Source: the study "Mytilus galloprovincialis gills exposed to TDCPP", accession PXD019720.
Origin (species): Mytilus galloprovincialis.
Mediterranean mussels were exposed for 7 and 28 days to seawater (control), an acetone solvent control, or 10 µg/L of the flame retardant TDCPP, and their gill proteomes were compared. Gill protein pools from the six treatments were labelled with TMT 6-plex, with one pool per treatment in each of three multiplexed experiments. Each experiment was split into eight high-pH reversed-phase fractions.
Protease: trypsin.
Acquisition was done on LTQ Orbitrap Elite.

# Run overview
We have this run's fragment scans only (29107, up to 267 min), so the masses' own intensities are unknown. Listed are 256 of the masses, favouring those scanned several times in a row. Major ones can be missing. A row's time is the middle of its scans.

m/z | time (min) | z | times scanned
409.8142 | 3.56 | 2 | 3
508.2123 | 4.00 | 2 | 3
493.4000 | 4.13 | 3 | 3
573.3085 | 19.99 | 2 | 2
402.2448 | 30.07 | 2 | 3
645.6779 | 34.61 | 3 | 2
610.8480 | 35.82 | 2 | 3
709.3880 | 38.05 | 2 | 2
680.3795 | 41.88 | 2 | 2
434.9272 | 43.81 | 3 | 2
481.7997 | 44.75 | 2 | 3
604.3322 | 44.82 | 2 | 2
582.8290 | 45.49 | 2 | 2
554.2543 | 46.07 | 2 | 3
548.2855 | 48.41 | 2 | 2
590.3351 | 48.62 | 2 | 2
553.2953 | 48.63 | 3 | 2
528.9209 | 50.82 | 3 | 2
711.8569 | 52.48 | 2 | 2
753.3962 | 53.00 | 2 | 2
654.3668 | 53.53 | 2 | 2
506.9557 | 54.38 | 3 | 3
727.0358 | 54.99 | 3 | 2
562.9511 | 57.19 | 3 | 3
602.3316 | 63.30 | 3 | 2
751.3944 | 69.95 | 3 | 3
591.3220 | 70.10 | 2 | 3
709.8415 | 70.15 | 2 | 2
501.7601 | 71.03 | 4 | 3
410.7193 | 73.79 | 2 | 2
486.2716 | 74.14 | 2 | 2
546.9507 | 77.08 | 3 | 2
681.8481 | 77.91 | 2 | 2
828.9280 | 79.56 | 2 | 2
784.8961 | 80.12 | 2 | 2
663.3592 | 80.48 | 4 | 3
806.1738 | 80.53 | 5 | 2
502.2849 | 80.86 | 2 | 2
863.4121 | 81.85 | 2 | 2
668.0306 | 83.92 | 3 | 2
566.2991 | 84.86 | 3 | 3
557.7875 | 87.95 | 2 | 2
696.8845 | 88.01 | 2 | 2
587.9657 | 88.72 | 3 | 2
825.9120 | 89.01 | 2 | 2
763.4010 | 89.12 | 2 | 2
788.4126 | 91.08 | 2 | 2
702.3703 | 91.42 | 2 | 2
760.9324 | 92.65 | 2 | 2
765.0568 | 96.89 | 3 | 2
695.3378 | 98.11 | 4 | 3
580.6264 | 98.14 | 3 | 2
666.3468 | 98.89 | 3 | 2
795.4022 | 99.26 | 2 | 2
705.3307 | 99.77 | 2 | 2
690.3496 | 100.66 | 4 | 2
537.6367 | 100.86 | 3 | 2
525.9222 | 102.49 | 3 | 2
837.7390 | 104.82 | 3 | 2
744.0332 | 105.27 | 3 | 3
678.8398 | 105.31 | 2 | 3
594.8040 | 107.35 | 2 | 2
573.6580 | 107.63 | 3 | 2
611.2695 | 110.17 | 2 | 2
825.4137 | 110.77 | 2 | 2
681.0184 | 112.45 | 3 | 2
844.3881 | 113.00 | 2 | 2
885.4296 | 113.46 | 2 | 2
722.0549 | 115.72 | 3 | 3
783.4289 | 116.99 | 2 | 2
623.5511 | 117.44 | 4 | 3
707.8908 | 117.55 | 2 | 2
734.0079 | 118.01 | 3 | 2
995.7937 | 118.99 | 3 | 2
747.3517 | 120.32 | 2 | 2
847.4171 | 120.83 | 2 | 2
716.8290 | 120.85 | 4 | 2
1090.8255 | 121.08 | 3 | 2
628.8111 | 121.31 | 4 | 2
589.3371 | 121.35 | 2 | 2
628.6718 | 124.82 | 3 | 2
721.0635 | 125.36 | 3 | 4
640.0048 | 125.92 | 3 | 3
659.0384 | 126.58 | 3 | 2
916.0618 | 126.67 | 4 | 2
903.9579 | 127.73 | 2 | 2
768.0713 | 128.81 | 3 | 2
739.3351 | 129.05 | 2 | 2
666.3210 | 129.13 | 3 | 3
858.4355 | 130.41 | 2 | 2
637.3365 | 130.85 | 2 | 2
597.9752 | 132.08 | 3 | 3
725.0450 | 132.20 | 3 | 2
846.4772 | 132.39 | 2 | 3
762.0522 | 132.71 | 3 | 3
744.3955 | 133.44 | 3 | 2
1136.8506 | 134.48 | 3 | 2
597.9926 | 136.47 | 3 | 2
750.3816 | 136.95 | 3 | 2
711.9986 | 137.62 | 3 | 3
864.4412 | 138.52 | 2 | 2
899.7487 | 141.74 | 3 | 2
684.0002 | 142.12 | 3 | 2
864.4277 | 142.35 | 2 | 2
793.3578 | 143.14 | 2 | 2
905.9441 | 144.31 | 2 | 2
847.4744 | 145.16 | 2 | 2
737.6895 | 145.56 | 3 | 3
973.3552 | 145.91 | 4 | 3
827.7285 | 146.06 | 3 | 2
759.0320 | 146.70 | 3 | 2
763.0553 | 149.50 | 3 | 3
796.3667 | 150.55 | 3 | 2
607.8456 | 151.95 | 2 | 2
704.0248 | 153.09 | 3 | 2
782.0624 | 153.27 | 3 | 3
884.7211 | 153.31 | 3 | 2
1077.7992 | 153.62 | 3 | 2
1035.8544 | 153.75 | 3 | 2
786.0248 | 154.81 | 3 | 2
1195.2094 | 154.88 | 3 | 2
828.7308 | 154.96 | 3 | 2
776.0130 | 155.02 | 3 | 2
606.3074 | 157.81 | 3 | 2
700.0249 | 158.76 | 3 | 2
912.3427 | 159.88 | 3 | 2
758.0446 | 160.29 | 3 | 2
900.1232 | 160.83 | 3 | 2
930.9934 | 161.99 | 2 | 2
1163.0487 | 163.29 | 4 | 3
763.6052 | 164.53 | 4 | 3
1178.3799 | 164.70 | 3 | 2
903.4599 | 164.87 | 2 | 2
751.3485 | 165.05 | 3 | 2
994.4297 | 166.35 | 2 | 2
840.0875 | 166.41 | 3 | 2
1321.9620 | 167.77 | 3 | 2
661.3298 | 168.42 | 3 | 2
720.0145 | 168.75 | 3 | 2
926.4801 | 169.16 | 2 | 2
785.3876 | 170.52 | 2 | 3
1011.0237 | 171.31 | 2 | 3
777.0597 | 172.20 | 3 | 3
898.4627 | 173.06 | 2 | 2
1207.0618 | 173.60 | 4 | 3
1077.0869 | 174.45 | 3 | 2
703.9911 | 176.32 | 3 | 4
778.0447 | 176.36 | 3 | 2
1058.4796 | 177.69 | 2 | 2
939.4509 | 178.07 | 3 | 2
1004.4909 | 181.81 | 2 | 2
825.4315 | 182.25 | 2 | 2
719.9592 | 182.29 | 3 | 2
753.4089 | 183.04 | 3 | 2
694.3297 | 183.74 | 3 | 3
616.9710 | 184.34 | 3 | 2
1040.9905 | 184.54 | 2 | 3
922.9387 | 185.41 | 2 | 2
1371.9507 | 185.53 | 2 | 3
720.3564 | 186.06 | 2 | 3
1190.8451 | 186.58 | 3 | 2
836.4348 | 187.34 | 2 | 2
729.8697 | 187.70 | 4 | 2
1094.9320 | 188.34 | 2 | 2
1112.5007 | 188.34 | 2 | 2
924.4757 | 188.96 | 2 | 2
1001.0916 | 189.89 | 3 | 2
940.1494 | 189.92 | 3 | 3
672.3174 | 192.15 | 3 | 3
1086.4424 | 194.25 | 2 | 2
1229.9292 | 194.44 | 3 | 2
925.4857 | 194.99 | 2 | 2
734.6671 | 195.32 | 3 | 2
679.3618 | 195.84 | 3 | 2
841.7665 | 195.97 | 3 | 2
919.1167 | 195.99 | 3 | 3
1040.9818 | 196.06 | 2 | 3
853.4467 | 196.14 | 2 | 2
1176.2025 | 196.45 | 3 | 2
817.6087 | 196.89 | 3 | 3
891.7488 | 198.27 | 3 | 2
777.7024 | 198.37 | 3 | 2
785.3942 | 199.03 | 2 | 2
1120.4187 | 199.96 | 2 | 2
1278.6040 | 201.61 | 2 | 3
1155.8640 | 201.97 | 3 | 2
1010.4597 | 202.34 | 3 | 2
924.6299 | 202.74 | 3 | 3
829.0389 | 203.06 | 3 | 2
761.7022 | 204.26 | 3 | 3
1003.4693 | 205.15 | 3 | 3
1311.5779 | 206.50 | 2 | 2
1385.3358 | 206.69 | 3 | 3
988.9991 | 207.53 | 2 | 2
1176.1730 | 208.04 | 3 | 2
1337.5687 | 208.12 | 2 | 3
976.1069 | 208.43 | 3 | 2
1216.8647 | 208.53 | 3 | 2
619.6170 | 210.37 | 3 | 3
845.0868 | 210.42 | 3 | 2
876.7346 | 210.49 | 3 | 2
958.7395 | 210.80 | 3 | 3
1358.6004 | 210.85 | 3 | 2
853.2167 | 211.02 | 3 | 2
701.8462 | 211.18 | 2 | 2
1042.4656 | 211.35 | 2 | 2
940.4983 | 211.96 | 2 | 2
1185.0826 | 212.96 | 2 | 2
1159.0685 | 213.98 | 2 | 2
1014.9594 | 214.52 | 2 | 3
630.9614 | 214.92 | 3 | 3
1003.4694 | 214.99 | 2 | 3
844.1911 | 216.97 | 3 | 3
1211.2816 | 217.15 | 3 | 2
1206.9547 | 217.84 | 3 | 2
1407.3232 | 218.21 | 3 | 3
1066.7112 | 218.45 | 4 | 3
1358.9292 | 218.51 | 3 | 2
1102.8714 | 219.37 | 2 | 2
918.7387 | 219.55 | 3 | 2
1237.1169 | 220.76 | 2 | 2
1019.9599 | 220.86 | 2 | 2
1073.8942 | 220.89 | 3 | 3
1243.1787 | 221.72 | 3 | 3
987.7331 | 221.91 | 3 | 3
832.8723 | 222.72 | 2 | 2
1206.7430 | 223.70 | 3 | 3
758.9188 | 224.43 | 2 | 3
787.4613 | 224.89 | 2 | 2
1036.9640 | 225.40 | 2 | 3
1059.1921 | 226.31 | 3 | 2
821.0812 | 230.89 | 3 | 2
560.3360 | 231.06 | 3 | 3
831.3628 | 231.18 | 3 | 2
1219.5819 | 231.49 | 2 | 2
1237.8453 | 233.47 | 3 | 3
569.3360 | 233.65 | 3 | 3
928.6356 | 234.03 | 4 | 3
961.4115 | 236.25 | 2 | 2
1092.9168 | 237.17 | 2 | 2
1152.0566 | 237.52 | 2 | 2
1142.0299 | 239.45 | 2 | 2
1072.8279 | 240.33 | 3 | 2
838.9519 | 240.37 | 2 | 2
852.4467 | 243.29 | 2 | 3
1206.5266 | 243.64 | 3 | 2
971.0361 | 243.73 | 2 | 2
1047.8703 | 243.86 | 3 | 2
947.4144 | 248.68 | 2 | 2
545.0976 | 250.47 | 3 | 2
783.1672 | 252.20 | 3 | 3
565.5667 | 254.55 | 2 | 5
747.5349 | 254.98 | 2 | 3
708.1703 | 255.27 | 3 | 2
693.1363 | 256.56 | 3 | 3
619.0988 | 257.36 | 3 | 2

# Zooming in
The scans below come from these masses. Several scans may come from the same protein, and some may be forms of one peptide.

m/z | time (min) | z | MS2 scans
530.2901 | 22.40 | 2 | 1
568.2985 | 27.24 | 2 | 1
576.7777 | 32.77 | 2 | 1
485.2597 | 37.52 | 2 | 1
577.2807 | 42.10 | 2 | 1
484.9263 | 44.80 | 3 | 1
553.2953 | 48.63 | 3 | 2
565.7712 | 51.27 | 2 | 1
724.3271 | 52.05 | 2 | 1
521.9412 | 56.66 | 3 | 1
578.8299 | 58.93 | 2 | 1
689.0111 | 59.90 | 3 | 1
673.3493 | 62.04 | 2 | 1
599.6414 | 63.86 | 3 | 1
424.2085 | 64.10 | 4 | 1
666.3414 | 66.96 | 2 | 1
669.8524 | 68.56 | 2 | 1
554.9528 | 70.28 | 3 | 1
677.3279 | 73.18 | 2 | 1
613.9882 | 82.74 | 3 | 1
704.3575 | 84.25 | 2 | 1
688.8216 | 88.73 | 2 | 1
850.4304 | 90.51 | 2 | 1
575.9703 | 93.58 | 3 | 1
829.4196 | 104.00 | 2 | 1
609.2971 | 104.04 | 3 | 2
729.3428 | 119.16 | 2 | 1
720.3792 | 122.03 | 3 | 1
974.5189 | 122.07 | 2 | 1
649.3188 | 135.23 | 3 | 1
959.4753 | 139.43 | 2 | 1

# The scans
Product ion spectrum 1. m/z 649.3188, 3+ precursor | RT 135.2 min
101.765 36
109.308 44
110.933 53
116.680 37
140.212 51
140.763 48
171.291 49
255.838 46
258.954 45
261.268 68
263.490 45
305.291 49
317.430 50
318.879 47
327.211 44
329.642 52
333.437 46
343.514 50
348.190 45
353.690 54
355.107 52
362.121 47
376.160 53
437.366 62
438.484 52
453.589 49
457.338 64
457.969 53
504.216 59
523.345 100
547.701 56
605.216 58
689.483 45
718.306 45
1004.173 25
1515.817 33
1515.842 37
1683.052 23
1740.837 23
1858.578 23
Peptide: [TMT6plex]-DDEEIDANEYFK[TMT6plex], 60%
Source protein: Lysine--tRNA ligase (MGAL_10B042507, A0A8B6BYC8), if the peptide is right
Matched peaks: 523.345 (y2 +FK[TMT6plex]), 718.306 (b4)

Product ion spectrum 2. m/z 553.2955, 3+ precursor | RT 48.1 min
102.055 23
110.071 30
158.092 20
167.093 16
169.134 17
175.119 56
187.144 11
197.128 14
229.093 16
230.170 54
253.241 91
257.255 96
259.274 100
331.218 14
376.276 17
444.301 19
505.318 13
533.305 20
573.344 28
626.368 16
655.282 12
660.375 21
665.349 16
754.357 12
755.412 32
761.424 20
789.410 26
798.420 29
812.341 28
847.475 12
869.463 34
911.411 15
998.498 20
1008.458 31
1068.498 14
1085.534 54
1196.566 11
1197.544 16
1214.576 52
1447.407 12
Peptide: [TMT6plex]-TIESEAAH[Carbamidomethyl]GTVTR, 70%
Source protein: Isocitrate dehydrogenase [NADP] (I1VYX4), if the peptide is right
Matched peaks: 175.119 (y1 +R), 533.305 (y5), 798.420 (y7 +AH[Carbamidomethyl]), 869.463 (y8 +A), 998.498 (y9 +E), 1085.534 (y10 +S), 1214.576 (y11 +E), 331.218 (b1 +[TMT6plex]-T), 444.301 (b2 +I), 573.344 (b3 +E), 660.375 (b4 +S), 789.410 (b5 +E), 158.092 (y1-NH3), 1068.498 (y10-NH3), 1196.566 (y11-H2O), 1197.544 (y11-NH3), 761.424 (a5), 102.055 (E immonium), 110.071 (H immonium), 230.170 (cleaved tag)

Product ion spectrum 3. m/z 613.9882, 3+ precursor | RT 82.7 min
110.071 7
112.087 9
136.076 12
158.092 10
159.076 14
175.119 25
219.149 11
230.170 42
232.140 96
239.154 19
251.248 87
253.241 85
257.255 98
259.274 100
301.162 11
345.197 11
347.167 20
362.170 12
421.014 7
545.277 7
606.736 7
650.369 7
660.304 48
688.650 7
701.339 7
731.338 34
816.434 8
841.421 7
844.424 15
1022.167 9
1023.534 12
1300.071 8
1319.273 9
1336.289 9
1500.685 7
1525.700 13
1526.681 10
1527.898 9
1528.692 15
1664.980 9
Peptide: [TMT6plex]-DAEDAIK[TMT6plex]YEN[Deamidated]GR, 90%
Source protein: Splicing factor, arginine/serine-rich 7 (MGAL_10B021270, A0A8B6FVC3)
Matched peaks: 175.119 (y1 +R), 232.140 (y2 +G), 347.167 (y3 +N[Deamidated]), 345.197 (b1 +[TMT6plex]-D), 545.277 (b3 +AE), 660.304 (b4 +D), 731.338 (b5 +A), 844.424 (b6 +I), 158.092 (y1-NH3), 816.434 (a6), 650.369 (int(K[TMT6plex]YE)), 112.087 (R-NH3 immonium), 136.076 (Y immonium), 230.170 (cleaved tag)

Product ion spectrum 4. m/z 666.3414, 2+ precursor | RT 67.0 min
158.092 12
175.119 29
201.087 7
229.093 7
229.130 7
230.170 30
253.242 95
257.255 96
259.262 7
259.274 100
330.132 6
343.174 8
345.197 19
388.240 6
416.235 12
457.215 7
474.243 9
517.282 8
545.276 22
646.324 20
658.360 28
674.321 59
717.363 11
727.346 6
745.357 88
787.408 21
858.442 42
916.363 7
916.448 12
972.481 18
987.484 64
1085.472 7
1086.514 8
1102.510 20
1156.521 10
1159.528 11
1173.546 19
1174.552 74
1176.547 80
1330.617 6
Peptide: [TMT6plex]-DAEEALNNAR, 99%
Source protein: Dynein heavy chain, axonemal (MGAL_10B085544, A0A8B6FT09)
Matched peaks: 175.119 (y1 +R), 474.243 (y4 +NNA), 658.360 (y6 +AL), 787.408 (y7 +E), 916.448 (y8 +E), 987.484 (y9 +A), 345.197 (b1 +[TMT6plex]-D), 416.235 (b2 +A), 545.276 (b3 +E), 674.321 (b4 +E), 745.357 (b5 +A), 858.442 (b6 +L), 972.481 (b7 +N), 158.092 (y1-NH3), 229.130 (y2-NH3), 343.174 (y3-NH3), 457.215 (y4-NH3), 727.346 (b5-H2O), 388.240 (a2), 517.282 (a3), 646.324 (a4), 717.363 (a5), 201.087 (int(AE)), 229.093 (int(NN)), 330.132 (int(AEE)), 230.170 (cleaved tag)

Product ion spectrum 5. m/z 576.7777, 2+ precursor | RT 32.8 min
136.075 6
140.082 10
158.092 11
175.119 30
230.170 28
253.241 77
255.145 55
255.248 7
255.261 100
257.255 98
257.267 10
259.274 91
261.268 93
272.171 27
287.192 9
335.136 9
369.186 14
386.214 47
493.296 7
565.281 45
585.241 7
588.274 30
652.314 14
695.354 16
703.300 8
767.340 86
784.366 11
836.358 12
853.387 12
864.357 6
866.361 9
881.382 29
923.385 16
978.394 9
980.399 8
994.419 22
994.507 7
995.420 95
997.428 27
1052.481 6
Peptide: [TMT6plex]-GYDSDNPR, 99%
Source protein: methylmalonyl-CoA mutase (MGAL_10B076692, A0A8B6HIH7)
Matched peaks: 175.119 (y1 +R), 272.171 (y2 +P), 386.214 (y3 +N), 588.274 (y5 +SD), 703.300 (y6 +D), 866.361 (y7 +Y), 287.192 (b1 +[TMT6plex]-G), 565.281 (b3 +YD), 652.314 (b4 +S), 767.340 (b5 +D), 881.382 (b6 +N), 158.092 (y1-NH3), 255.145 (y2-NH3), 369.186 (y3-NH3), 864.357 (b6-NH3), 853.387 (a6), 136.075 (Y immonium), 230.170 (cleaved tag)

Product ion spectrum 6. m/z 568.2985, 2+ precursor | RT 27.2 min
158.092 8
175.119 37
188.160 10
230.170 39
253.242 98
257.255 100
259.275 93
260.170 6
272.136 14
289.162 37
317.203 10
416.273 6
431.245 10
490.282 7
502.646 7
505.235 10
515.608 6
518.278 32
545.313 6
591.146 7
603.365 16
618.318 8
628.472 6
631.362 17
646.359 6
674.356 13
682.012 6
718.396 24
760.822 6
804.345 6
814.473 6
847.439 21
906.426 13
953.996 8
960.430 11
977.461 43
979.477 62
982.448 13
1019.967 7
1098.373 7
Peptide: [TMT6plex]-SNSISENR, 99%
Source protein: Centrosomal protein 43 (MGAL_10B034682, A0A8B6CI47)
Matched peaks: 175.119 (y1 +R), 289.162 (y2 +N), 505.235 (y4 +SE), 618.318 (y5 +I), 317.203 (b1 +[TMT6plex]-S), 431.245 (b2 +N), 518.278 (b3 +S), 631.362 (b4 +I), 718.396 (b5 +S), 847.439 (b6 +E), 158.092 (y1-NH3), 272.136 (y2-NH3), 490.282 (a3), 603.365 (a4), 230.170 (cleaved tag)

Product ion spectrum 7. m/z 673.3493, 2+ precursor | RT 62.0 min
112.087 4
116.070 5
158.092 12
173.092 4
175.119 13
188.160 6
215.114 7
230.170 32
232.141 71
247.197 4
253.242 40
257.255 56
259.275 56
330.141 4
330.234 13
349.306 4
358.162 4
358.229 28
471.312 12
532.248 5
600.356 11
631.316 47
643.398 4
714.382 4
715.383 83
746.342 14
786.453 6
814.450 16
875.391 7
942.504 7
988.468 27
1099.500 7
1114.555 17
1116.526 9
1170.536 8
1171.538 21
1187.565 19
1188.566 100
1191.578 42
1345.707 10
Peptide: [TMT6plex]-QLEDVQGDGR, 99%
Source protein: Platelet-activating factor acetylhydrolase IB subunit beta/gamma (MGAL_10B041475, A0A8B6F6J2)
Matched peaks: 175.119 (y1 +R), 232.141 (y2 +G), 532.248 (y5 +QGD), 631.316 (y6 +V), 746.342 (y7 +D), 875.391 (y8 +E), 988.468 (y9 +L), 358.229 (b1 +[TMT6plex]-Q), 471.312 (b2 +L), 600.356 (b3 +E), 715.383 (b4 +D), 814.450 (b5 +V), 942.504 (b6 +Q), 1114.555 (b8 +GD), 158.092 (y1-NH3), 215.114 (y2-NH3), 330.141 (y3-NH3), 330.234 (a1), 786.453 (a5), 358.162 (int(LED)), 112.087 (R-NH3 immonium), 230.170 (cleaved tag)

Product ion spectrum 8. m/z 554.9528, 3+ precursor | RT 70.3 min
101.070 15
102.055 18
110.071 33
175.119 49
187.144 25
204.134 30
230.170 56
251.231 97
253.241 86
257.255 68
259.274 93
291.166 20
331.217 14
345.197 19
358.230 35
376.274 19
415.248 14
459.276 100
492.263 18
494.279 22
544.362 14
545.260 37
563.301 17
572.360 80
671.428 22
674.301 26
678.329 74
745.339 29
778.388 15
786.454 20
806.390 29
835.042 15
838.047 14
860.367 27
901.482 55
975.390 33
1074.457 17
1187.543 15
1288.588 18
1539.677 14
Peptide: [TMT6plex]-QTLVDDAEAC[Carbamidomethyl]RR, 99%
Source protein: Dynein heavy chain, axonemal (MGAL_10B085544, A0A8B6FT09)
Matched peaks: 175.119 (y1 +R), 331.217 (y2 +R), 358.230 (b1 +[TMT6plex]-Q), 459.276 (b2 +T), 572.360 (b3 +L), 671.428 (b4 +V), 786.454 (b5 +D), 901.482 (b6 +D), 545.260 (y4-NH3), 674.301 (y5-NH3), 745.339 (y6-NH3), 860.367 (y7-NH3), 975.390 (y8-NH3), 1074.457 (y9-NH3), 1187.543 (y10-NH3), 1288.588 (y11-NH3), 544.362 (a3), 101.070 (Q immonium), 102.055 (E immonium), 230.170 (cleaved tag)

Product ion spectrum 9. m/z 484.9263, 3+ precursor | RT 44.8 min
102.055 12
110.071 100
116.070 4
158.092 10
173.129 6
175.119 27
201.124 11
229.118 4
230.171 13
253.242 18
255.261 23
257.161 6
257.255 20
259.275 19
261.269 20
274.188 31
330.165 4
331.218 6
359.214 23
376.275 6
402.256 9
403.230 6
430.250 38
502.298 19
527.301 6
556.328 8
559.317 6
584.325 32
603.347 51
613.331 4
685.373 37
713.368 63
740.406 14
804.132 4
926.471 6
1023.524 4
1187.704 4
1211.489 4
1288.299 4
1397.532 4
Peptide: [TMT6plex]-EAPGEHTVEVR, 99%
Source protein: PH domain-containing protein (MGAL_10B059116, A0A8B6G8F8)
Matched peaks: 175.119 (y1 +R), 274.188 (y2 +V), 403.230 (y3 +E), 502.298 (y4 +V), 603.347 (y5 +T), 740.406 (y6 +H), 926.471 (y8 +GE), 1023.524 (y9 +P), 359.214 (b1 +[TMT6plex]-E), 430.250 (b2 +A), 527.301 (b3 +P), 584.325 (b4 +G), 713.368 (b5 +E), 158.092 (y1-NH3), 257.161 (y2-NH3), 331.218 (a1), 402.256 (a2), 556.328 (a4), 685.373 (a5), 173.129 (int(TV-CO)), 201.124 (int(TV)), 229.118 (int(VE)), 330.165 (int(TVE)), 102.055 (E immonium), 110.071 (H immonium), 230.171 (cleaved tag)

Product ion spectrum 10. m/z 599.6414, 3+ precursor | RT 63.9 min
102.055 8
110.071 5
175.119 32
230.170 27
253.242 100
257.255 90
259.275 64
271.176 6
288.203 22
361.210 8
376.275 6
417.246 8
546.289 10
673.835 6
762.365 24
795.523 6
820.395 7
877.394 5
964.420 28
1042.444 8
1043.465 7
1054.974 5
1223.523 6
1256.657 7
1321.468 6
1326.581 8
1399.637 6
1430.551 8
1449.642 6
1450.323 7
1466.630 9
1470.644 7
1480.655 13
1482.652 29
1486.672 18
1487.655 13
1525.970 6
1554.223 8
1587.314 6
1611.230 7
Peptide: [TMT6plex]-MK[TMT6plex]DSDSEEELR, 50% or [TMT6plex]-MK[TMT6plex]DSDSEEEIR, 50%
Mass alone cannot separate the I and L versions.
Source protein: Sulfhydryl light chain (MGAL_10B062531, A0A8B6FVU8)
Matched peaks, assuming the first: 175.119 (y1 +R), 288.203 (y2 +L), 417.246 (y3 +E), 546.289 (y4 +E), 762.365 (y6 +SE), 877.394 (y7 +D), 964.420 (y8 +S), 361.210 (b1 +[TMT6plex]-M), 271.176 (y2-NH3), 102.055 (E immonium), 230.170 (cleaved tag)

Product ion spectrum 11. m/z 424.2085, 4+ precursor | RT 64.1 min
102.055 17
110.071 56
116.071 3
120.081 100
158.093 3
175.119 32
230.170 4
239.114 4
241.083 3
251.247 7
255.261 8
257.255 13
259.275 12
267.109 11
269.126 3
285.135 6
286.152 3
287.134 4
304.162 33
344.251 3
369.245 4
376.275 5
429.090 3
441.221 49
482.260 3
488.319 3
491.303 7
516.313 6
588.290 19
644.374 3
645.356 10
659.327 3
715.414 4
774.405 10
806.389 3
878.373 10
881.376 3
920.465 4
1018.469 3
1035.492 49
Peptide: [TMT6plex]-RFEEEDAFHER, 99%
Source protein: Transglutaminase 1 (MGAL_10B021275, A0A8B6FEN0)
Matched peaks: 175.119 (y1 +R), 304.162 (y2 +E), 441.221 (y3 +H), 588.290 (y4 +F), 659.327 (y5 +A), 920.465 (b5), 1035.492 (b6 +D), 158.093 (y1-NH3), 286.152 (y2-H2O), 287.134 (y2-NH3), 516.313 (b2-NH3), 644.374 (b3-H2O), 645.356 (b3-NH3), 774.405 (b4-NH3), 1018.469 (b6-NH3), 239.114 (int(HE-CO)), 267.109 (int(HE)), 285.135 (int(FH)), 102.055 (E immonium), 110.071 (H immonium), 120.081 (F immonium), 230.170 (cleaved tag)

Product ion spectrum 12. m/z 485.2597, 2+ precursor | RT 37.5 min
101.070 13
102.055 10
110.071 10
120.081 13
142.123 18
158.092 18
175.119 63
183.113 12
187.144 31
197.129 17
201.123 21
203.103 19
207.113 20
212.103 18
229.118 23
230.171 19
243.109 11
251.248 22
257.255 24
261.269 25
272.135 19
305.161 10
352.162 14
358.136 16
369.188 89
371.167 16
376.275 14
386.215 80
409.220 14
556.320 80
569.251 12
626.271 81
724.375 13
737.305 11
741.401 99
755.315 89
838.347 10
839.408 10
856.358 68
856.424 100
Peptide: IDGQGLPNR, 99%
Source protein: Heparan sulfate proteoglycan 2 (Perlecan) (MGAL_10B011369, A0A8B6D4G6)
Matched peaks: 175.119 (y1 +R), 386.215 (y3 +PN), 556.320 (y5 +GL), 741.401 (y7 +GQ), 856.424 (y8 +D), 229.118 (b2 +ID), 158.092 (y1-NH3), 272.135 (y2-NH3), 369.188 (y3-NH3), 724.375 (y7-NH3), 839.408 (y8-NH3), 201.123 (a2), 212.103 (int(PN)), 243.109 (int(GQG)), 358.136 (int(DGQG)), 101.070 (Q immonium)

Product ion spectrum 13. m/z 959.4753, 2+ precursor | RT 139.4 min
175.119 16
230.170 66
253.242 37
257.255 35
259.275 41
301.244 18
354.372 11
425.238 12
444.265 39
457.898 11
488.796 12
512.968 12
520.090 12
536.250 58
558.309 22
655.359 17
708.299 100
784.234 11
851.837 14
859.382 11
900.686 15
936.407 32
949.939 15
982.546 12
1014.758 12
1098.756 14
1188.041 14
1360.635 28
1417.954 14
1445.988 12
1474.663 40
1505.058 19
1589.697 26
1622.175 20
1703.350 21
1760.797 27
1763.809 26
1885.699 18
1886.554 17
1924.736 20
Peptide: [TMT6plex]-VDNPVVELDGDEMTR, 99%
Source protein: Isocitrate dehydrogenase [NADP] (I1VYX4)
Matched peaks: 175.119 (y1 +R), 536.250 (y4 +EMT), 708.299 (y6 +GD), 936.407 (y8 +LD), 1360.635 (y12), 1474.663 (y13 +N), 1589.697 (y14 +D), 444.265 (b2 +[TMT6plex]-VD), 558.309 (b3 +N), 655.359 (b4 +P), 982.546 (b7 +VVE), 301.244 (a1), 425.238 (int(PVVE)), 230.170 (cleaved tag)

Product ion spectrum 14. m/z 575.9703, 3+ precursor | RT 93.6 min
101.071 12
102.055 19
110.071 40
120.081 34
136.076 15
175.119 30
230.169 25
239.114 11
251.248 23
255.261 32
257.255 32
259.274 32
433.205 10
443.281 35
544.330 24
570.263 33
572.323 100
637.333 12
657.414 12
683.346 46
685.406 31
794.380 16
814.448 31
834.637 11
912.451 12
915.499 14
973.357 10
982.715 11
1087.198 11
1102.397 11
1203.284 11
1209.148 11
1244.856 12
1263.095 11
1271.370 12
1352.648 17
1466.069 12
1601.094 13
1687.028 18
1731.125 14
Peptide: [TMT6plex]-VNELETQLHEER, 99%
Source protein: Uncharacterized protein (MGAL_10B092371A, A0A8B6BKH6)
Matched peaks: 175.119 (y1 +R), 433.205 (y3 +EE), 570.263 (y4 +H), 683.346 (y5 +L), 912.451 (y7 +TQ), 443.281 (b2 +[TMT6plex]-VN), 572.323 (b3 +E), 685.406 (b4 +L), 814.448 (b5 +E), 915.499 (b6 +T), 794.380 (y6-NH3), 544.330 (a3), 657.414 (a4), 101.071 (Q immonium), 102.055 (E immonium), 110.071 (H immonium), 230.169 (cleaved tag)

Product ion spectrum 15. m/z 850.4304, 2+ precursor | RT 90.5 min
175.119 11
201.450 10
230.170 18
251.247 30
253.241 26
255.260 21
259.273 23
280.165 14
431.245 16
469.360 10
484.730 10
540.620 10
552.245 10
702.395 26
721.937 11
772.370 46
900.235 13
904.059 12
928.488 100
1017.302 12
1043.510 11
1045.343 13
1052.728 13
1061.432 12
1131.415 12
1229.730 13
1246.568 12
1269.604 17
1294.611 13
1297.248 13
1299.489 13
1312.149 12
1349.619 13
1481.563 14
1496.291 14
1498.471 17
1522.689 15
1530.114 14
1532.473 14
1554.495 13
Peptide: [TMT6plex]-SNPEDPEPTVVMR, 90%
Source protein: Dynein heavy chain, axonemal (MGAL_10B085544, A0A8B6FT09)
Matched peaks: 175.119 (y1 +R), 702.395 (y6), 928.488 (y8 +PE), 1043.510 (y9 +D), 1269.604 (y11 +PE), 431.245 (b2 +[TMT6plex]-SN), 772.370 (b5 +PED), 230.170 (cleaved tag)

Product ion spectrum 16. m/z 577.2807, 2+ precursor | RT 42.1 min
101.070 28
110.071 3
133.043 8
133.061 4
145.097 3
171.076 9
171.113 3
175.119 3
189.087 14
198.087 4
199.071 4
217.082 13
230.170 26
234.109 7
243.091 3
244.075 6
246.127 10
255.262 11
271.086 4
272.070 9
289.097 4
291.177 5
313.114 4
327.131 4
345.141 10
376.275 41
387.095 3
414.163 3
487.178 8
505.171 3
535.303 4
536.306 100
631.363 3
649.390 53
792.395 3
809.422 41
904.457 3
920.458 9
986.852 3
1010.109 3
Peptide: TDQC[Carbamidomethyl]LC[Carbamidomethyl]K[TMT6plex], 98%
Source protein: EGF-like domain-containing protein (MGAL_10B068111, A0A8B6EBH5)
Matched peaks: 376.275 (y1 +K[TMT6plex]), 536.306 (y2 +C[Carbamidomethyl]), 649.390 (y3 +L), 809.422 (y4 +C[Carbamidomethyl]), 217.082 (b2 +TD), 345.141 (b3 +Q), 505.171 (b4 +C[Carbamidomethyl]), 792.395 (y4-NH3), 920.458 (y5-NH3), 199.071 (b2-H2O), 327.131 (b3-H2O), 189.087 (a2), 289.097 (int(QC[Carbamidomethyl])), 101.070 (Q immonium), 133.043 (C(cam) immonium), 230.170 (cleaved tag)

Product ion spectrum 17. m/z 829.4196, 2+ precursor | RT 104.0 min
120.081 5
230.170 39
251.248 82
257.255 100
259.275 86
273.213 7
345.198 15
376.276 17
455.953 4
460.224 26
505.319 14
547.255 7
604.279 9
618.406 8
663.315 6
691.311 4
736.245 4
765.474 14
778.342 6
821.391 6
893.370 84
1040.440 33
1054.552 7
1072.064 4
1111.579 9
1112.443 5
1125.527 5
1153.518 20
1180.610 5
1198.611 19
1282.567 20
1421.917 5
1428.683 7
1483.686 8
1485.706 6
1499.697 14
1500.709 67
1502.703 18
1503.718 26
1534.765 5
Peptide: [TMT6plex]-DDSGSSDFIEK[TMT6plex], 99%
Source protein: Sorting nexin-2 (MGAL_10B019760, A0A8B6DEG7)
Matched peaks: 376.276 (y1 +K[TMT6plex]), 505.319 (y2 +E), 618.406 (y3 +I), 765.474 (y4 +F), 1111.579 (y8), 1198.611 (y9 +S), 345.198 (b1 +[TMT6plex]-D), 460.224 (b2 +D), 547.255 (b3 +S), 604.279 (b4 +G), 691.311 (b5 +S), 778.342 (b6 +S), 893.370 (b7 +D), 1040.440 (b8 +F), 1153.518 (b9 +I), 1282.567 (b10 +E), 1180.610 (y9-H2O), 663.315 (a5), 1125.527 (a9), 120.081 (F immonium), 230.170 (cleaved tag)

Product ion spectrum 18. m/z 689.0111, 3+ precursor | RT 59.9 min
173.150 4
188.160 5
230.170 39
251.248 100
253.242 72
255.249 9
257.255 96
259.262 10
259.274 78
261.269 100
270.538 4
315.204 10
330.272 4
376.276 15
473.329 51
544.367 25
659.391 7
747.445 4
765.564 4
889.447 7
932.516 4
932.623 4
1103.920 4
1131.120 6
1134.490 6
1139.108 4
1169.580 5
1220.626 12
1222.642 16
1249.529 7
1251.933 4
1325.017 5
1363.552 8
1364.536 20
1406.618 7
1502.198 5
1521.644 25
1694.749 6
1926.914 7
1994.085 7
Peptide: [TMT6plex]-K[TMT6plex]DDDEDDDDAPK[TMT6plex], 99%
Source protein: Elongation factor 1-gamma (MGAL_10B038562, A0A8B6FH66)
Matched peaks: 376.276 (y1 +K[TMT6plex]), 473.329 (y2 +P), 544.367 (y3 +A), 659.391 (y4 +D), 889.447 (y6 +DD), 932.516 (b4), 1406.618 (b8), 1521.644 (b9 +D), 230.170 (cleaved tag)

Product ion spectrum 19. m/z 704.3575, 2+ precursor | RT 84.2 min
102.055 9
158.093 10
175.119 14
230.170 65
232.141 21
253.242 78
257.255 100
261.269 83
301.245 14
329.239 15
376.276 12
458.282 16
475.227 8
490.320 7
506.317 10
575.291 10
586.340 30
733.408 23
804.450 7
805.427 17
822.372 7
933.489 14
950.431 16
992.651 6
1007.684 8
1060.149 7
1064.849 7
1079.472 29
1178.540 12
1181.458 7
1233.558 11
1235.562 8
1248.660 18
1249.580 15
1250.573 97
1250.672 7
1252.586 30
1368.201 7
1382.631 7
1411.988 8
Peptide: [TMT6plex]-VEQFAENEGR, 99%
Source protein: methylmalonyl-CoA mutase (MGAL_10B076692, A0A8B6HIH7)
Matched peaks: 175.119 (y1 +R), 232.141 (y2 +G), 475.227 (y4 +NE), 822.372 (y7 +FAE), 950.431 (y8 +Q), 1079.472 (y9 +E), 329.239 (b1 +[TMT6plex]-V), 458.282 (b2 +E), 586.340 (b3 +Q), 733.408 (b4 +F), 804.450 (b5 +A), 933.489 (b6 +E), 158.093 (y1-NH3), 301.245 (a1), 102.055 (E immonium), 230.170 (cleaved tag)

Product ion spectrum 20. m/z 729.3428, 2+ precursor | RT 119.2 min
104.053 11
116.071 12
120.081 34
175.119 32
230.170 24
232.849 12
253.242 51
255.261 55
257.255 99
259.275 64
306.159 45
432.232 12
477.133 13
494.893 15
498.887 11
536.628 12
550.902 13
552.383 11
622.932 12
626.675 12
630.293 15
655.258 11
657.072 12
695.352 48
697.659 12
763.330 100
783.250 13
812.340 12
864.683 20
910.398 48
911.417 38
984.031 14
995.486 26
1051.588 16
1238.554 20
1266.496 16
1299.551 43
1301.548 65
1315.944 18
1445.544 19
Peptide: [TMT6plex]-SDDTDFIEMR, 99%
Source protein: Uncharacterized protein (MGAL_10B069891, A0A8B6E7E0)
Matched peaks: 175.119 (y1 +R), 306.159 (y2 +M), 695.352 (y5 +FIE), 432.232 (b2 +[TMT6plex]-SD), 763.330 (b5 +DTD), 910.398 (b6 +F), 630.293 (b4-H2O), 104.053 (M immonium), 120.081 (F immonium), 230.170 (cleaved tag)

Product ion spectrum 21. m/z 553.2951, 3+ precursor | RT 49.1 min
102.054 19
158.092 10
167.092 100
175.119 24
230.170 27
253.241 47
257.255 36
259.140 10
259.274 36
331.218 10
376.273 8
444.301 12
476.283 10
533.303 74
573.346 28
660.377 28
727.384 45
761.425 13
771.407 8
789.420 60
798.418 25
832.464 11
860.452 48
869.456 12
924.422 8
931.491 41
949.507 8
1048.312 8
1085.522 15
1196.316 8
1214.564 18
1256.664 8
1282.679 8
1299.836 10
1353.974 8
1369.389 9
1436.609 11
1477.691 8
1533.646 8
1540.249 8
Peptide: [TMT6plex]-TIESEAAH[Carbamidomethyl]GTVTR, 90%
Source protein: Isocitrate dehydrogenase [NADP] (I1VYX4)
Matched peaks: 175.119 (y1 +R), 476.283 (y4 +TVT), 533.303 (y5 +G), 727.384 (y6 +H[Carbamidomethyl]), 798.418 (y7 +A), 869.456 (y8 +A), 1085.522 (y10 +SE), 1214.564 (y11 +E), 331.218 (b1 +[TMT6plex]-T), 444.301 (b2 +I), 573.346 (b3 +E), 660.377 (b4 +S), 789.420 (b5 +E), 860.452 (b6 +A), 931.491 (b7 +A), 158.092 (y1-NH3), 259.140 (y2-NH3), 771.407 (b5-H2O), 761.425 (a5), 832.464 (a6), 102.054 (E immonium), 230.170 (cleaved tag)

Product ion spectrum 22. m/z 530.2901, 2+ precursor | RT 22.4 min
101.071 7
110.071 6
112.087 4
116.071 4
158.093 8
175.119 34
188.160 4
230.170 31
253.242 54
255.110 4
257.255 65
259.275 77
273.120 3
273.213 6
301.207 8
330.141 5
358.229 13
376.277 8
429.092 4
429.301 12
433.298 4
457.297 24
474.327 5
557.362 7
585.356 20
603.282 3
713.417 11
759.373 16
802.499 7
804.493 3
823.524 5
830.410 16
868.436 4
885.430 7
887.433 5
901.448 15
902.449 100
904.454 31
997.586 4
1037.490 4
Peptide: [TMT6plex]-AGVQQGDR, 90%
Source protein: Rho guanine nucleotide exchange factor 11 (MGAL_10B086402, A0A8B6DSP0)
Matched peaks: 175.119 (y1 +R), 603.282 (y5), 759.373 (y7 +GV), 301.207 (b1 +[TMT6plex]-A), 358.229 (b2 +G), 457.297 (b3 +V), 585.356 (b4 +Q), 713.417 (b5 +Q), 158.093 (y1-NH3), 273.120 (y2-NH3), 330.141 (y3-NH3), 868.436 (b7-NH3), 273.213 (a1), 429.301 (a3), 557.362 (a4), 101.071 (Q immonium), 112.087 (R-NH3 immonium), 230.170 (cleaved tag)

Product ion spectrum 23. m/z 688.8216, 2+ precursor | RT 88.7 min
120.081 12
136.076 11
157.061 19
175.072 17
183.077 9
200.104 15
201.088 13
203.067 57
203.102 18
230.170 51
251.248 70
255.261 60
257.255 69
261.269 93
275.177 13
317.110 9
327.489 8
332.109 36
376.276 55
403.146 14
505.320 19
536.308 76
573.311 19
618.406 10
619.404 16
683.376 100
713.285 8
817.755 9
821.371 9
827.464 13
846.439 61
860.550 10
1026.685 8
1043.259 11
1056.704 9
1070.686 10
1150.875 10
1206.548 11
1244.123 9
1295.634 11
Peptide: SDEAQYFC[Carbamidomethyl]K[TMT6plex], 99%
Source protein: Heparan sulfate proteoglycan 2 (Perlecan) (MGAL_10B011369, A0A8B6D4G6)
Matched peaks: 376.276 (y1 +K[TMT6plex]), 536.308 (y2 +C[Carbamidomethyl]), 683.376 (y3 +F), 846.439 (y4 +Y), 203.067 (b2 +SD), 332.109 (b3 +E), 403.146 (b4 +A), 175.072 (a2), 183.077 (int(EA-H2O)), 200.104 (int(AQ)), 201.088 (int(EA)), 120.081 (F immonium), 136.076 (Y immonium), 230.170 (cleaved tag)

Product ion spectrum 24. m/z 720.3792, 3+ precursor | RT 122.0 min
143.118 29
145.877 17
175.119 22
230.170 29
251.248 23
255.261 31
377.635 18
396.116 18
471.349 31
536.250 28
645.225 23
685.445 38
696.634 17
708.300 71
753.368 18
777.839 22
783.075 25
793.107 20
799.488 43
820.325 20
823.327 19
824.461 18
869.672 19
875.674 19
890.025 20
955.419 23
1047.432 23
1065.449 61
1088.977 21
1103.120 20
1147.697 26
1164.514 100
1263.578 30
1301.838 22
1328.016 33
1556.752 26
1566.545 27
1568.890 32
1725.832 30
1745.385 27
Compared with scan 13, this peptide measures about 241.18 Da heavier. Shared peaks include that scan's y1, y4 and y6. Shifted by that mass: scan 13's b2 to 685.445 (b4 here), b3 to 799.488 (b5 here).
Peptide: IK[TMT6plex]VDNPVVELDGDEMTR, 99%
Source protein: Isocitrate dehydrogenase [NADP] (I1VYX4)
Matched peaks: 175.119 (y1 +R), 536.250 (y4 +EMT), 708.300 (y6 +GD), 823.327 (y7 +D), 1065.449 (y9 +EL), 1164.514 (y10 +V), 1263.578 (y11 +V), 471.349 (b2 +IK[TMT6plex]), 685.445 (b4 +VD), 799.488 (b5 +N), 1047.432 (y9-H2O), 230.170 (cleaved tag)

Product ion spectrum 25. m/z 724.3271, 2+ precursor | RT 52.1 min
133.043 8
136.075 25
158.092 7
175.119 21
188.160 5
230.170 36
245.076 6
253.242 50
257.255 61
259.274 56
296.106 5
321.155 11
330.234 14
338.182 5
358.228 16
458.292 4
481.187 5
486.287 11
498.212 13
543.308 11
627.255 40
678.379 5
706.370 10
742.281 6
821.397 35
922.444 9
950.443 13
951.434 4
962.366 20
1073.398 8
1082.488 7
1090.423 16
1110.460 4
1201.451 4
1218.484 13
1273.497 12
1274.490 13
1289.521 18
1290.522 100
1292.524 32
Peptide: [TMT6plex]-QQGYDEC[Carbamidomethyl]YR, 99%
Source protein: Splicing factor, arginine/serine-rich 7 (MGAL_10B021270, A0A8B6FVC3)
Matched peaks: 175.119 (y1 +R), 338.182 (y2 +Y), 498.212 (y3 +C[Carbamidomethyl]), 627.255 (y4 +E), 742.281 (y5 +D), 962.366 (y7 +GY), 1090.423 (y8 +Q), 358.228 (b1 +[TMT6plex]-Q), 486.287 (b2 +Q), 543.308 (b3 +G), 706.370 (b4 +Y), 821.397 (b5 +D), 950.443 (b6 +E), 158.092 (y1-NH3), 321.155 (y2-NH3), 481.187 (y3-NH3), 1073.398 (y8-NH3), 330.234 (a1), 458.292 (a2), 678.379 (a4), 922.444 (a6), 245.076 (int(DE)), 133.043 (C(cam) immonium), 136.075 (Y immonium), 230.170 (cleaved tag)

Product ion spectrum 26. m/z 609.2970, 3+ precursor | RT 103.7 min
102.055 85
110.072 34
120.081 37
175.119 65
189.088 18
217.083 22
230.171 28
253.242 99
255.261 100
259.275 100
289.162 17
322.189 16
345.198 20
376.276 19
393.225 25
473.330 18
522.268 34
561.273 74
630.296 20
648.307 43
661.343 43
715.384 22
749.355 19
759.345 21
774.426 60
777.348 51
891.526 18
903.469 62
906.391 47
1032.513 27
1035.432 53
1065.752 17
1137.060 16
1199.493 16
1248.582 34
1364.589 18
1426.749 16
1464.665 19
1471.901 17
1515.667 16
Peptide: [TMT6plex]-DTDSEEELREAFR, 65% or [TMT6plex]-DTDSEEEIREAFR, 35%
Mass alone cannot separate the I and L versions.
Source protein: Sulfhydryl light chain (MGAL_10B062531, A0A8B6FVU8)
Matched peaks, assuming the first: 175.119 (y1 +R), 322.189 (y2 +F), 393.225 (y3 +A), 522.268 (y4 +E), 345.198 (b1 +[TMT6plex]-D), 561.273 (b3 +TD), 648.307 (b4 +S), 777.348 (b5 +E), 906.391 (b6 +E), 1035.432 (b7 +E), 661.343 (y5-NH3), 774.426 (y6-NH3), 903.469 (y7-NH3), 1032.513 (y8-NH3), 1248.582 (y10-NH3), 1464.665 (y12-NH3), 630.296 (b4-H2O), 749.355 (a5), 189.088 (int(TD-CO)), 217.083 (int(TD)), 102.055 (E immonium), 120.081 (F immonium), 230.171 (cleaved tag)

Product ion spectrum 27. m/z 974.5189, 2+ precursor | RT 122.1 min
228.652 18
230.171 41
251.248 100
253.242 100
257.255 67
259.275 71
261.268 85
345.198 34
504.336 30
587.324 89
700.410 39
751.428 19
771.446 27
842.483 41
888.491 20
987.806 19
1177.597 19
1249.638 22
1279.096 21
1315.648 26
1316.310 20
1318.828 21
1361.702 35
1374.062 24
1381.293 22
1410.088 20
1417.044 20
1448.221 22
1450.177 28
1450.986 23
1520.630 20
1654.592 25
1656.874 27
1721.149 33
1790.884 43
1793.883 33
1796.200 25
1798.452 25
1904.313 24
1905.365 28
Peptide: [TMT6plex]-DLELAASEAGEEGAK[TMT6plex], 99%
Source protein: Dynein heavy chain, axonemal (MGAL_10B085544, A0A8B6FT09)
Matched peaks: 504.336 (y3 +GAK[TMT6plex]), 1177.597 (y10), 1361.702 (y12 +LA), 345.198 (b1 +[TMT6plex]-D), 587.324 (b3 +LE), 700.410 (b4 +L), 771.446 (b5 +A), 842.483 (b6 +A), 1315.648 (b11), 230.171 (cleaved tag)

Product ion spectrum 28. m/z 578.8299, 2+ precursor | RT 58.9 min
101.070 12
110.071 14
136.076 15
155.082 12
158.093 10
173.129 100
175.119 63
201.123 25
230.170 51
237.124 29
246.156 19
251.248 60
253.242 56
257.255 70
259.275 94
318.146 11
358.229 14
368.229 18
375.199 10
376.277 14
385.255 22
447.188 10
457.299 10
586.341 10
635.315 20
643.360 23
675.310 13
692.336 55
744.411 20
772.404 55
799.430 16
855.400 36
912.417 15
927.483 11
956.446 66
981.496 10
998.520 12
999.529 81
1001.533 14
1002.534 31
Peptide: [TMT6plex]-QVEGEPLR, 98%
Source protein: Triple functional domain protein (MGAL_10B015906, A0A8B6E029)
Matched peaks: 175.119 (y1 +R), 385.255 (y3 +PL), 799.430 (y7), 358.229 (b1 +[TMT6plex]-Q), 457.299 (b2 +V), 586.341 (b3 +E), 643.360 (b4 +G), 772.404 (b5 +E), 158.093 (y1-NH3), 368.229 (y3-NH3), 744.411 (a5), 101.070 (Q immonium), 230.170 (cleaved tag)

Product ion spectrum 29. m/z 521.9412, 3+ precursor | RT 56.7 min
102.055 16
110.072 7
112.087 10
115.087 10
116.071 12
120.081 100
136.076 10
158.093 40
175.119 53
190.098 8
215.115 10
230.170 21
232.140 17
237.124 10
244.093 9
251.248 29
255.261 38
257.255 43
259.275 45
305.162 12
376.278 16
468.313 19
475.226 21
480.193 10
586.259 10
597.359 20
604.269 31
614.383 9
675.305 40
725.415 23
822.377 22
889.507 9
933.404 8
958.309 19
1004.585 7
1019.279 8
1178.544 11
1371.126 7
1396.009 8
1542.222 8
Against scan 19, this peptide measures about 156.10 Da heavier. Shared peaks include scan 19's y1, y2, y4 and y7. Shifted by that mass: that scan's b2 to 614.383 (b3 here), b4 to 889.507 (b5 here).
Peptide: [TMT6plex]-RVEQFAENEGR, 99%
Source protein: methylmalonyl-CoA mutase (MGAL_10B076692, A0A8B6HIH7)
Matched peaks: 175.119 (y1 +R), 232.140 (y2 +G), 475.226 (y4 +NE), 604.269 (y5 +E), 675.305 (y6 +A), 822.377 (y7 +F), 1178.544 (y10 +VEQ), 614.383 (b3 +[TMT6plex]-RVE), 889.507 (b5 +QF), 158.093 (y1-NH3), 215.115 (y2-NH3), 586.259 (y5-H2O), 933.404 (y8-NH3), 468.313 (b2-NH3), 597.359 (b3-NH3), 725.415 (b4-NH3), 244.093 (int(EN)), 102.055 (E immonium), 112.087 (R-NH3 immonium), 120.081 (F immonium), 230.170 (cleaved tag)

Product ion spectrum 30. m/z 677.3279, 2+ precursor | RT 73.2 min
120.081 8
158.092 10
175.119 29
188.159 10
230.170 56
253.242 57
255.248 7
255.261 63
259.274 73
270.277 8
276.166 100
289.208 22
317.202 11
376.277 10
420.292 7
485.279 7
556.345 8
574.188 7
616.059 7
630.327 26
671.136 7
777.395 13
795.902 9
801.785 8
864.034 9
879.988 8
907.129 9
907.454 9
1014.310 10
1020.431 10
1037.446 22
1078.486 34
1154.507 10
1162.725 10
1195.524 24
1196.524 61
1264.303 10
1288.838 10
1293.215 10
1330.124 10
Peptide: [TMT6plex]-SPSEFADDTR, 99%
Source protein: Bromodomain-containing protein 4 (MGAL_10B008980, A0A8B6DM61)
Matched peaks: 175.119 (y1 +R), 276.166 (y2 +T), 1037.446 (y9), 317.202 (b1 +[TMT6plex]-S), 630.327 (b4 +PSE), 777.395 (b5 +F), 1078.486 (b8 +ADD), 158.092 (y1-NH3), 1020.431 (y9-NH3), 289.208 (a1), 120.081 (F immonium), 230.170 (cleaved tag)

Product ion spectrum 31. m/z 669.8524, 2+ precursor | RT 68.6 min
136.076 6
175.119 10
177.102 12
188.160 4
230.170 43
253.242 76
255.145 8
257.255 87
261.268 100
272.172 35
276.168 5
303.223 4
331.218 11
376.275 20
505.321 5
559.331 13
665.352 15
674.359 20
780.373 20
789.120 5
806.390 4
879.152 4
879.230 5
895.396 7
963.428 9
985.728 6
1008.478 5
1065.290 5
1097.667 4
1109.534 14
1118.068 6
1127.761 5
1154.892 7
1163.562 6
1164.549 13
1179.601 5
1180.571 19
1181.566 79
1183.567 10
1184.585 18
Peptide: [TMT6plex]-TLDDC[Carbamidomethyl]EK[TMT6plex], 99%
Source protein: Vacuolar protein sorting-associated protein 13A/C (MGAL_10B070249, A0A8B6GML2)
Matched peaks: 376.275 (y1 +K[TMT6plex]), 505.321 (y2 +E), 665.352 (y3 +C[Carbamidomethyl]), 780.373 (y4 +D), 895.396 (y5 +D), 1008.478 (y6 +L), 331.218 (b1 +[TMT6plex]-T), 559.331 (b3 +LD), 674.359 (b4 +D), 963.428 (b6 +C[Carbamidomethyl]E), 303.223 (a1), 230.170 (cleaved tag)

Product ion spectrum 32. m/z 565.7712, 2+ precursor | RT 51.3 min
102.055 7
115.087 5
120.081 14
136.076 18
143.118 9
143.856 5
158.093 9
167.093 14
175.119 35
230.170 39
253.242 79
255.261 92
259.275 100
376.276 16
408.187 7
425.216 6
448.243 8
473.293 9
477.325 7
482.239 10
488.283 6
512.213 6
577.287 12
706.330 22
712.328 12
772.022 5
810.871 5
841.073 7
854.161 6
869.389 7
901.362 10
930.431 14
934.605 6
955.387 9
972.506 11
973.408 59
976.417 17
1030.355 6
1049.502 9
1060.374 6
Peptide: [TMT6plex]-SMEEYSR, 95%
Source protein: Intraflagellar transport protein 56 (MGAL_10B033604, A0A8B6C9P1)
Matched peaks: 175.119 (y1 +R), 425.216 (y3 +YS), 448.243 (b2 +[TMT6plex]-SM), 577.287 (b3 +E), 706.330 (b4 +E), 869.389 (b5 +Y), 158.093 (y1-NH3), 408.187 (y3-NH3), 102.055 (E immonium), 136.076 (Y immonium), 230.170 (cleaved tag)

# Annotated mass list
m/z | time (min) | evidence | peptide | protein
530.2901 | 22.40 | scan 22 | [TMT6plex]-AGVQQGDR | Rho guanine nucleotide exchange factor 11 (A0A8B6DSP0)
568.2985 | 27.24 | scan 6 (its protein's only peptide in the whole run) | [TMT6plex]-SNSISENR | Centrosomal protein 43 (A0A8B6CI47) (rests on one peptide)
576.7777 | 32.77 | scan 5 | [TMT6plex]-GYDSDNPR | methylmalonyl-CoA mutase (A0A8B6HIH7)
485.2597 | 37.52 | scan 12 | IDGQGLPNR | Heparan sulfate proteoglycan 2 (Perlecan) (A0A8B6D4G6)
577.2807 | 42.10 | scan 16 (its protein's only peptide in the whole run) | TDQC[Carbamidomethyl]LC[Carbamidomethyl]K[TMT6plex] | EGF-like domain-containing protein (A0A8B6EBH5) (rests on one peptide)
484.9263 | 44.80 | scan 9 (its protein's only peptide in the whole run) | [TMT6plex]-EAPGEHTVEVR | PH domain-containing protein (A0A8B6G8F8) (rests on one peptide)
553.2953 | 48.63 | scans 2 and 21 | [TMT6plex]-TIESEAAH[Carbamidomethyl]GTVTR | Isocitrate dehydrogenase [NADP] (I1VYX4)
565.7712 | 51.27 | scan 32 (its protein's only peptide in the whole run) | [TMT6plex]-SMEEYSR | Intraflagellar transport protein 56 (A0A8B6C9P1) (rests on one peptide)
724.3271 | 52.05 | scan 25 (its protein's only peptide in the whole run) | [TMT6plex]-QQGYDEC[Carbamidomethyl]YR | Splicing factor, arginine/serine-rich 7 (A0A8B6FVC3) (rests on one peptide)
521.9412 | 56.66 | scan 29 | [TMT6plex]-RVEQFAENEGR | methylmalonyl-CoA mutase (A0A8B6HIH7)
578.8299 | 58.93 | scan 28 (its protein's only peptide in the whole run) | [TMT6plex]-QVEGEPLR | Triple functional domain protein (A0A8B6E029) (rests on one peptide)
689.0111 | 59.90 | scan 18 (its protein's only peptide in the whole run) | [TMT6plex]-K[TMT6plex]DDDEDDDDAPK[TMT6plex] | Elongation factor 1-gamma (A0A8B6FH66) (rests on one peptide)
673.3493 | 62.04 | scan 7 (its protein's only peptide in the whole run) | [TMT6plex]-QLEDVQGDGR | Platelet-activating factor acetylhydrolase IB subunit beta/gamma (A0A8B6F6J2) (rests on one peptide)
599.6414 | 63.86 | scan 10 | [TMT6plex]-MK[TMT6plex]DSDSEEELR (I or L uncertain) | Sulfhydryl light chain (A0A8B6FVU8)
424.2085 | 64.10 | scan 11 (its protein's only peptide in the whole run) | [TMT6plex]-RFEEEDAFHER | Transglutaminase 1 (A0A8B6FEN0) (rests on one peptide)
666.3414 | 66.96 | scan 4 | [TMT6plex]-DAEEALNNAR | Dynein heavy chain, axonemal (A0A8B6FT09)
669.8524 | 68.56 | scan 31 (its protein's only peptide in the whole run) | [TMT6plex]-TLDDC[Carbamidomethyl]EK[TMT6plex] | Vacuolar protein sorting-associated protein 13A/C (A0A8B6GML2) (rests on one peptide)
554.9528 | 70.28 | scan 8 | [TMT6plex]-QTLVDDAEAC[Carbamidomethyl]RR | Dynein heavy chain, axonemal (A0A8B6FT09)
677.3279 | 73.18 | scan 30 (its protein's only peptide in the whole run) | [TMT6plex]-SPSEFADDTR | Bromodomain-containing protein 4 (A0A8B6DM61) (rests on one peptide)
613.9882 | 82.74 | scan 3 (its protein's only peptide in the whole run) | [TMT6plex]-DAEDAIK[TMT6plex]YEN[Deamidated]GR | Splicing factor, arginine/serine-rich 7 (A0A8B6FVC3) (rests on one peptide)
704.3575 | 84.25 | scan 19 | [TMT6plex]-VEQFAENEGR | methylmalonyl-CoA mutase (A0A8B6HIH7)
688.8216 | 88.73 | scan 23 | SDEAQYFC[Carbamidomethyl]K[TMT6plex] | Heparan sulfate proteoglycan 2 (Perlecan) (A0A8B6D4G6)
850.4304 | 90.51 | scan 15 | [TMT6plex]-SNPEDPEPTVVMR | Dynein heavy chain, axonemal (A0A8B6FT09)
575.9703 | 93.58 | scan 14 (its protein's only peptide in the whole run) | [TMT6plex]-VNELETQLHEER | Uncharacterized protein (A0A8B6BKH6) (rests on one peptide)
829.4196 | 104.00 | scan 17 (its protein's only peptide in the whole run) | [TMT6plex]-DDSGSSDFIEK[TMT6plex] | Sorting nexin-2 (A0A8B6DEG7) (rests on one peptide)
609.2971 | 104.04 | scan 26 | [TMT6plex]-DTDSEEELREAFR (I or L uncertain) | Sulfhydryl light chain (A0A8B6FVU8)
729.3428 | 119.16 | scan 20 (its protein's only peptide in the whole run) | [TMT6plex]-SDDTDFIEMR | Uncharacterized protein (A0A8B6E7E0) (rests on one peptide)
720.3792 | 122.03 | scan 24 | IK[TMT6plex]VDNPVVELDGDEMTR | Isocitrate dehydrogenase [NADP] (I1VYX4)
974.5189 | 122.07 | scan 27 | [TMT6plex]-DLELAASEAGEEGAK[TMT6plex] | Dynein heavy chain, axonemal (A0A8B6FT09)
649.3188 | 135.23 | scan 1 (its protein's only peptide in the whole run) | [TMT6plex]-DDEEIDANEYFK[TMT6plex] (uncertain) | Lysine--tRNA ligase (A0A8B6BYC8), if the peptide is right (rests on one peptide)
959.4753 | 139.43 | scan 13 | [TMT6plex]-VDNPVVELDGDEMTR | Isocitrate dehydrogenase [NADP] (I1VYX4)

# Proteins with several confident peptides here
- Scans 3 and 25: 2 peptides of Splicing factor, arginine/serine-rich 7 (MGAL_10B021270, A0A8B6FVC3). These scans cover residues 56-67 and 91-99 of its 251 residues.
- Scans 4, 8, 15 and 27: 4 peptides of Dynein heavy chain, axonemal (MGAL_10B085544, A0A8B6FT09). These scans cover residues 1089-1103, 1854-1863, 2184-2196 and 3482-3493 of its 4635 residues.
- Scans 5, 19 and 29: 3 peptides of methylmalonyl-CoA mutase (MGAL_10B076692, A0A8B6HIH7). These scans cover residues 140-147 and 598-608 of its 746 residues.
- Scans 10 and 26: 2 peptides of Sulfhydryl light chain (MGAL_10B062531, A0A8B6FVU8). These scans cover residues 255-267 and 743-753 of its 1141 residues.
- Scans 12 and 23: 2 peptides of Heparan sulfate proteoglycan 2 (Perlecan) (MGAL_10B011369, A0A8B6D4G6). These scans cover residues 511-519 and 719-727 of its 1949 residues.
- Scans 13, 21 and 24: 3 peptides of Isocitrate dehydrogenase [NADP] (I1VYX4). These scans cover residues 42-58 and 339-351 of its 448 residues. Scan 2 may belong here too.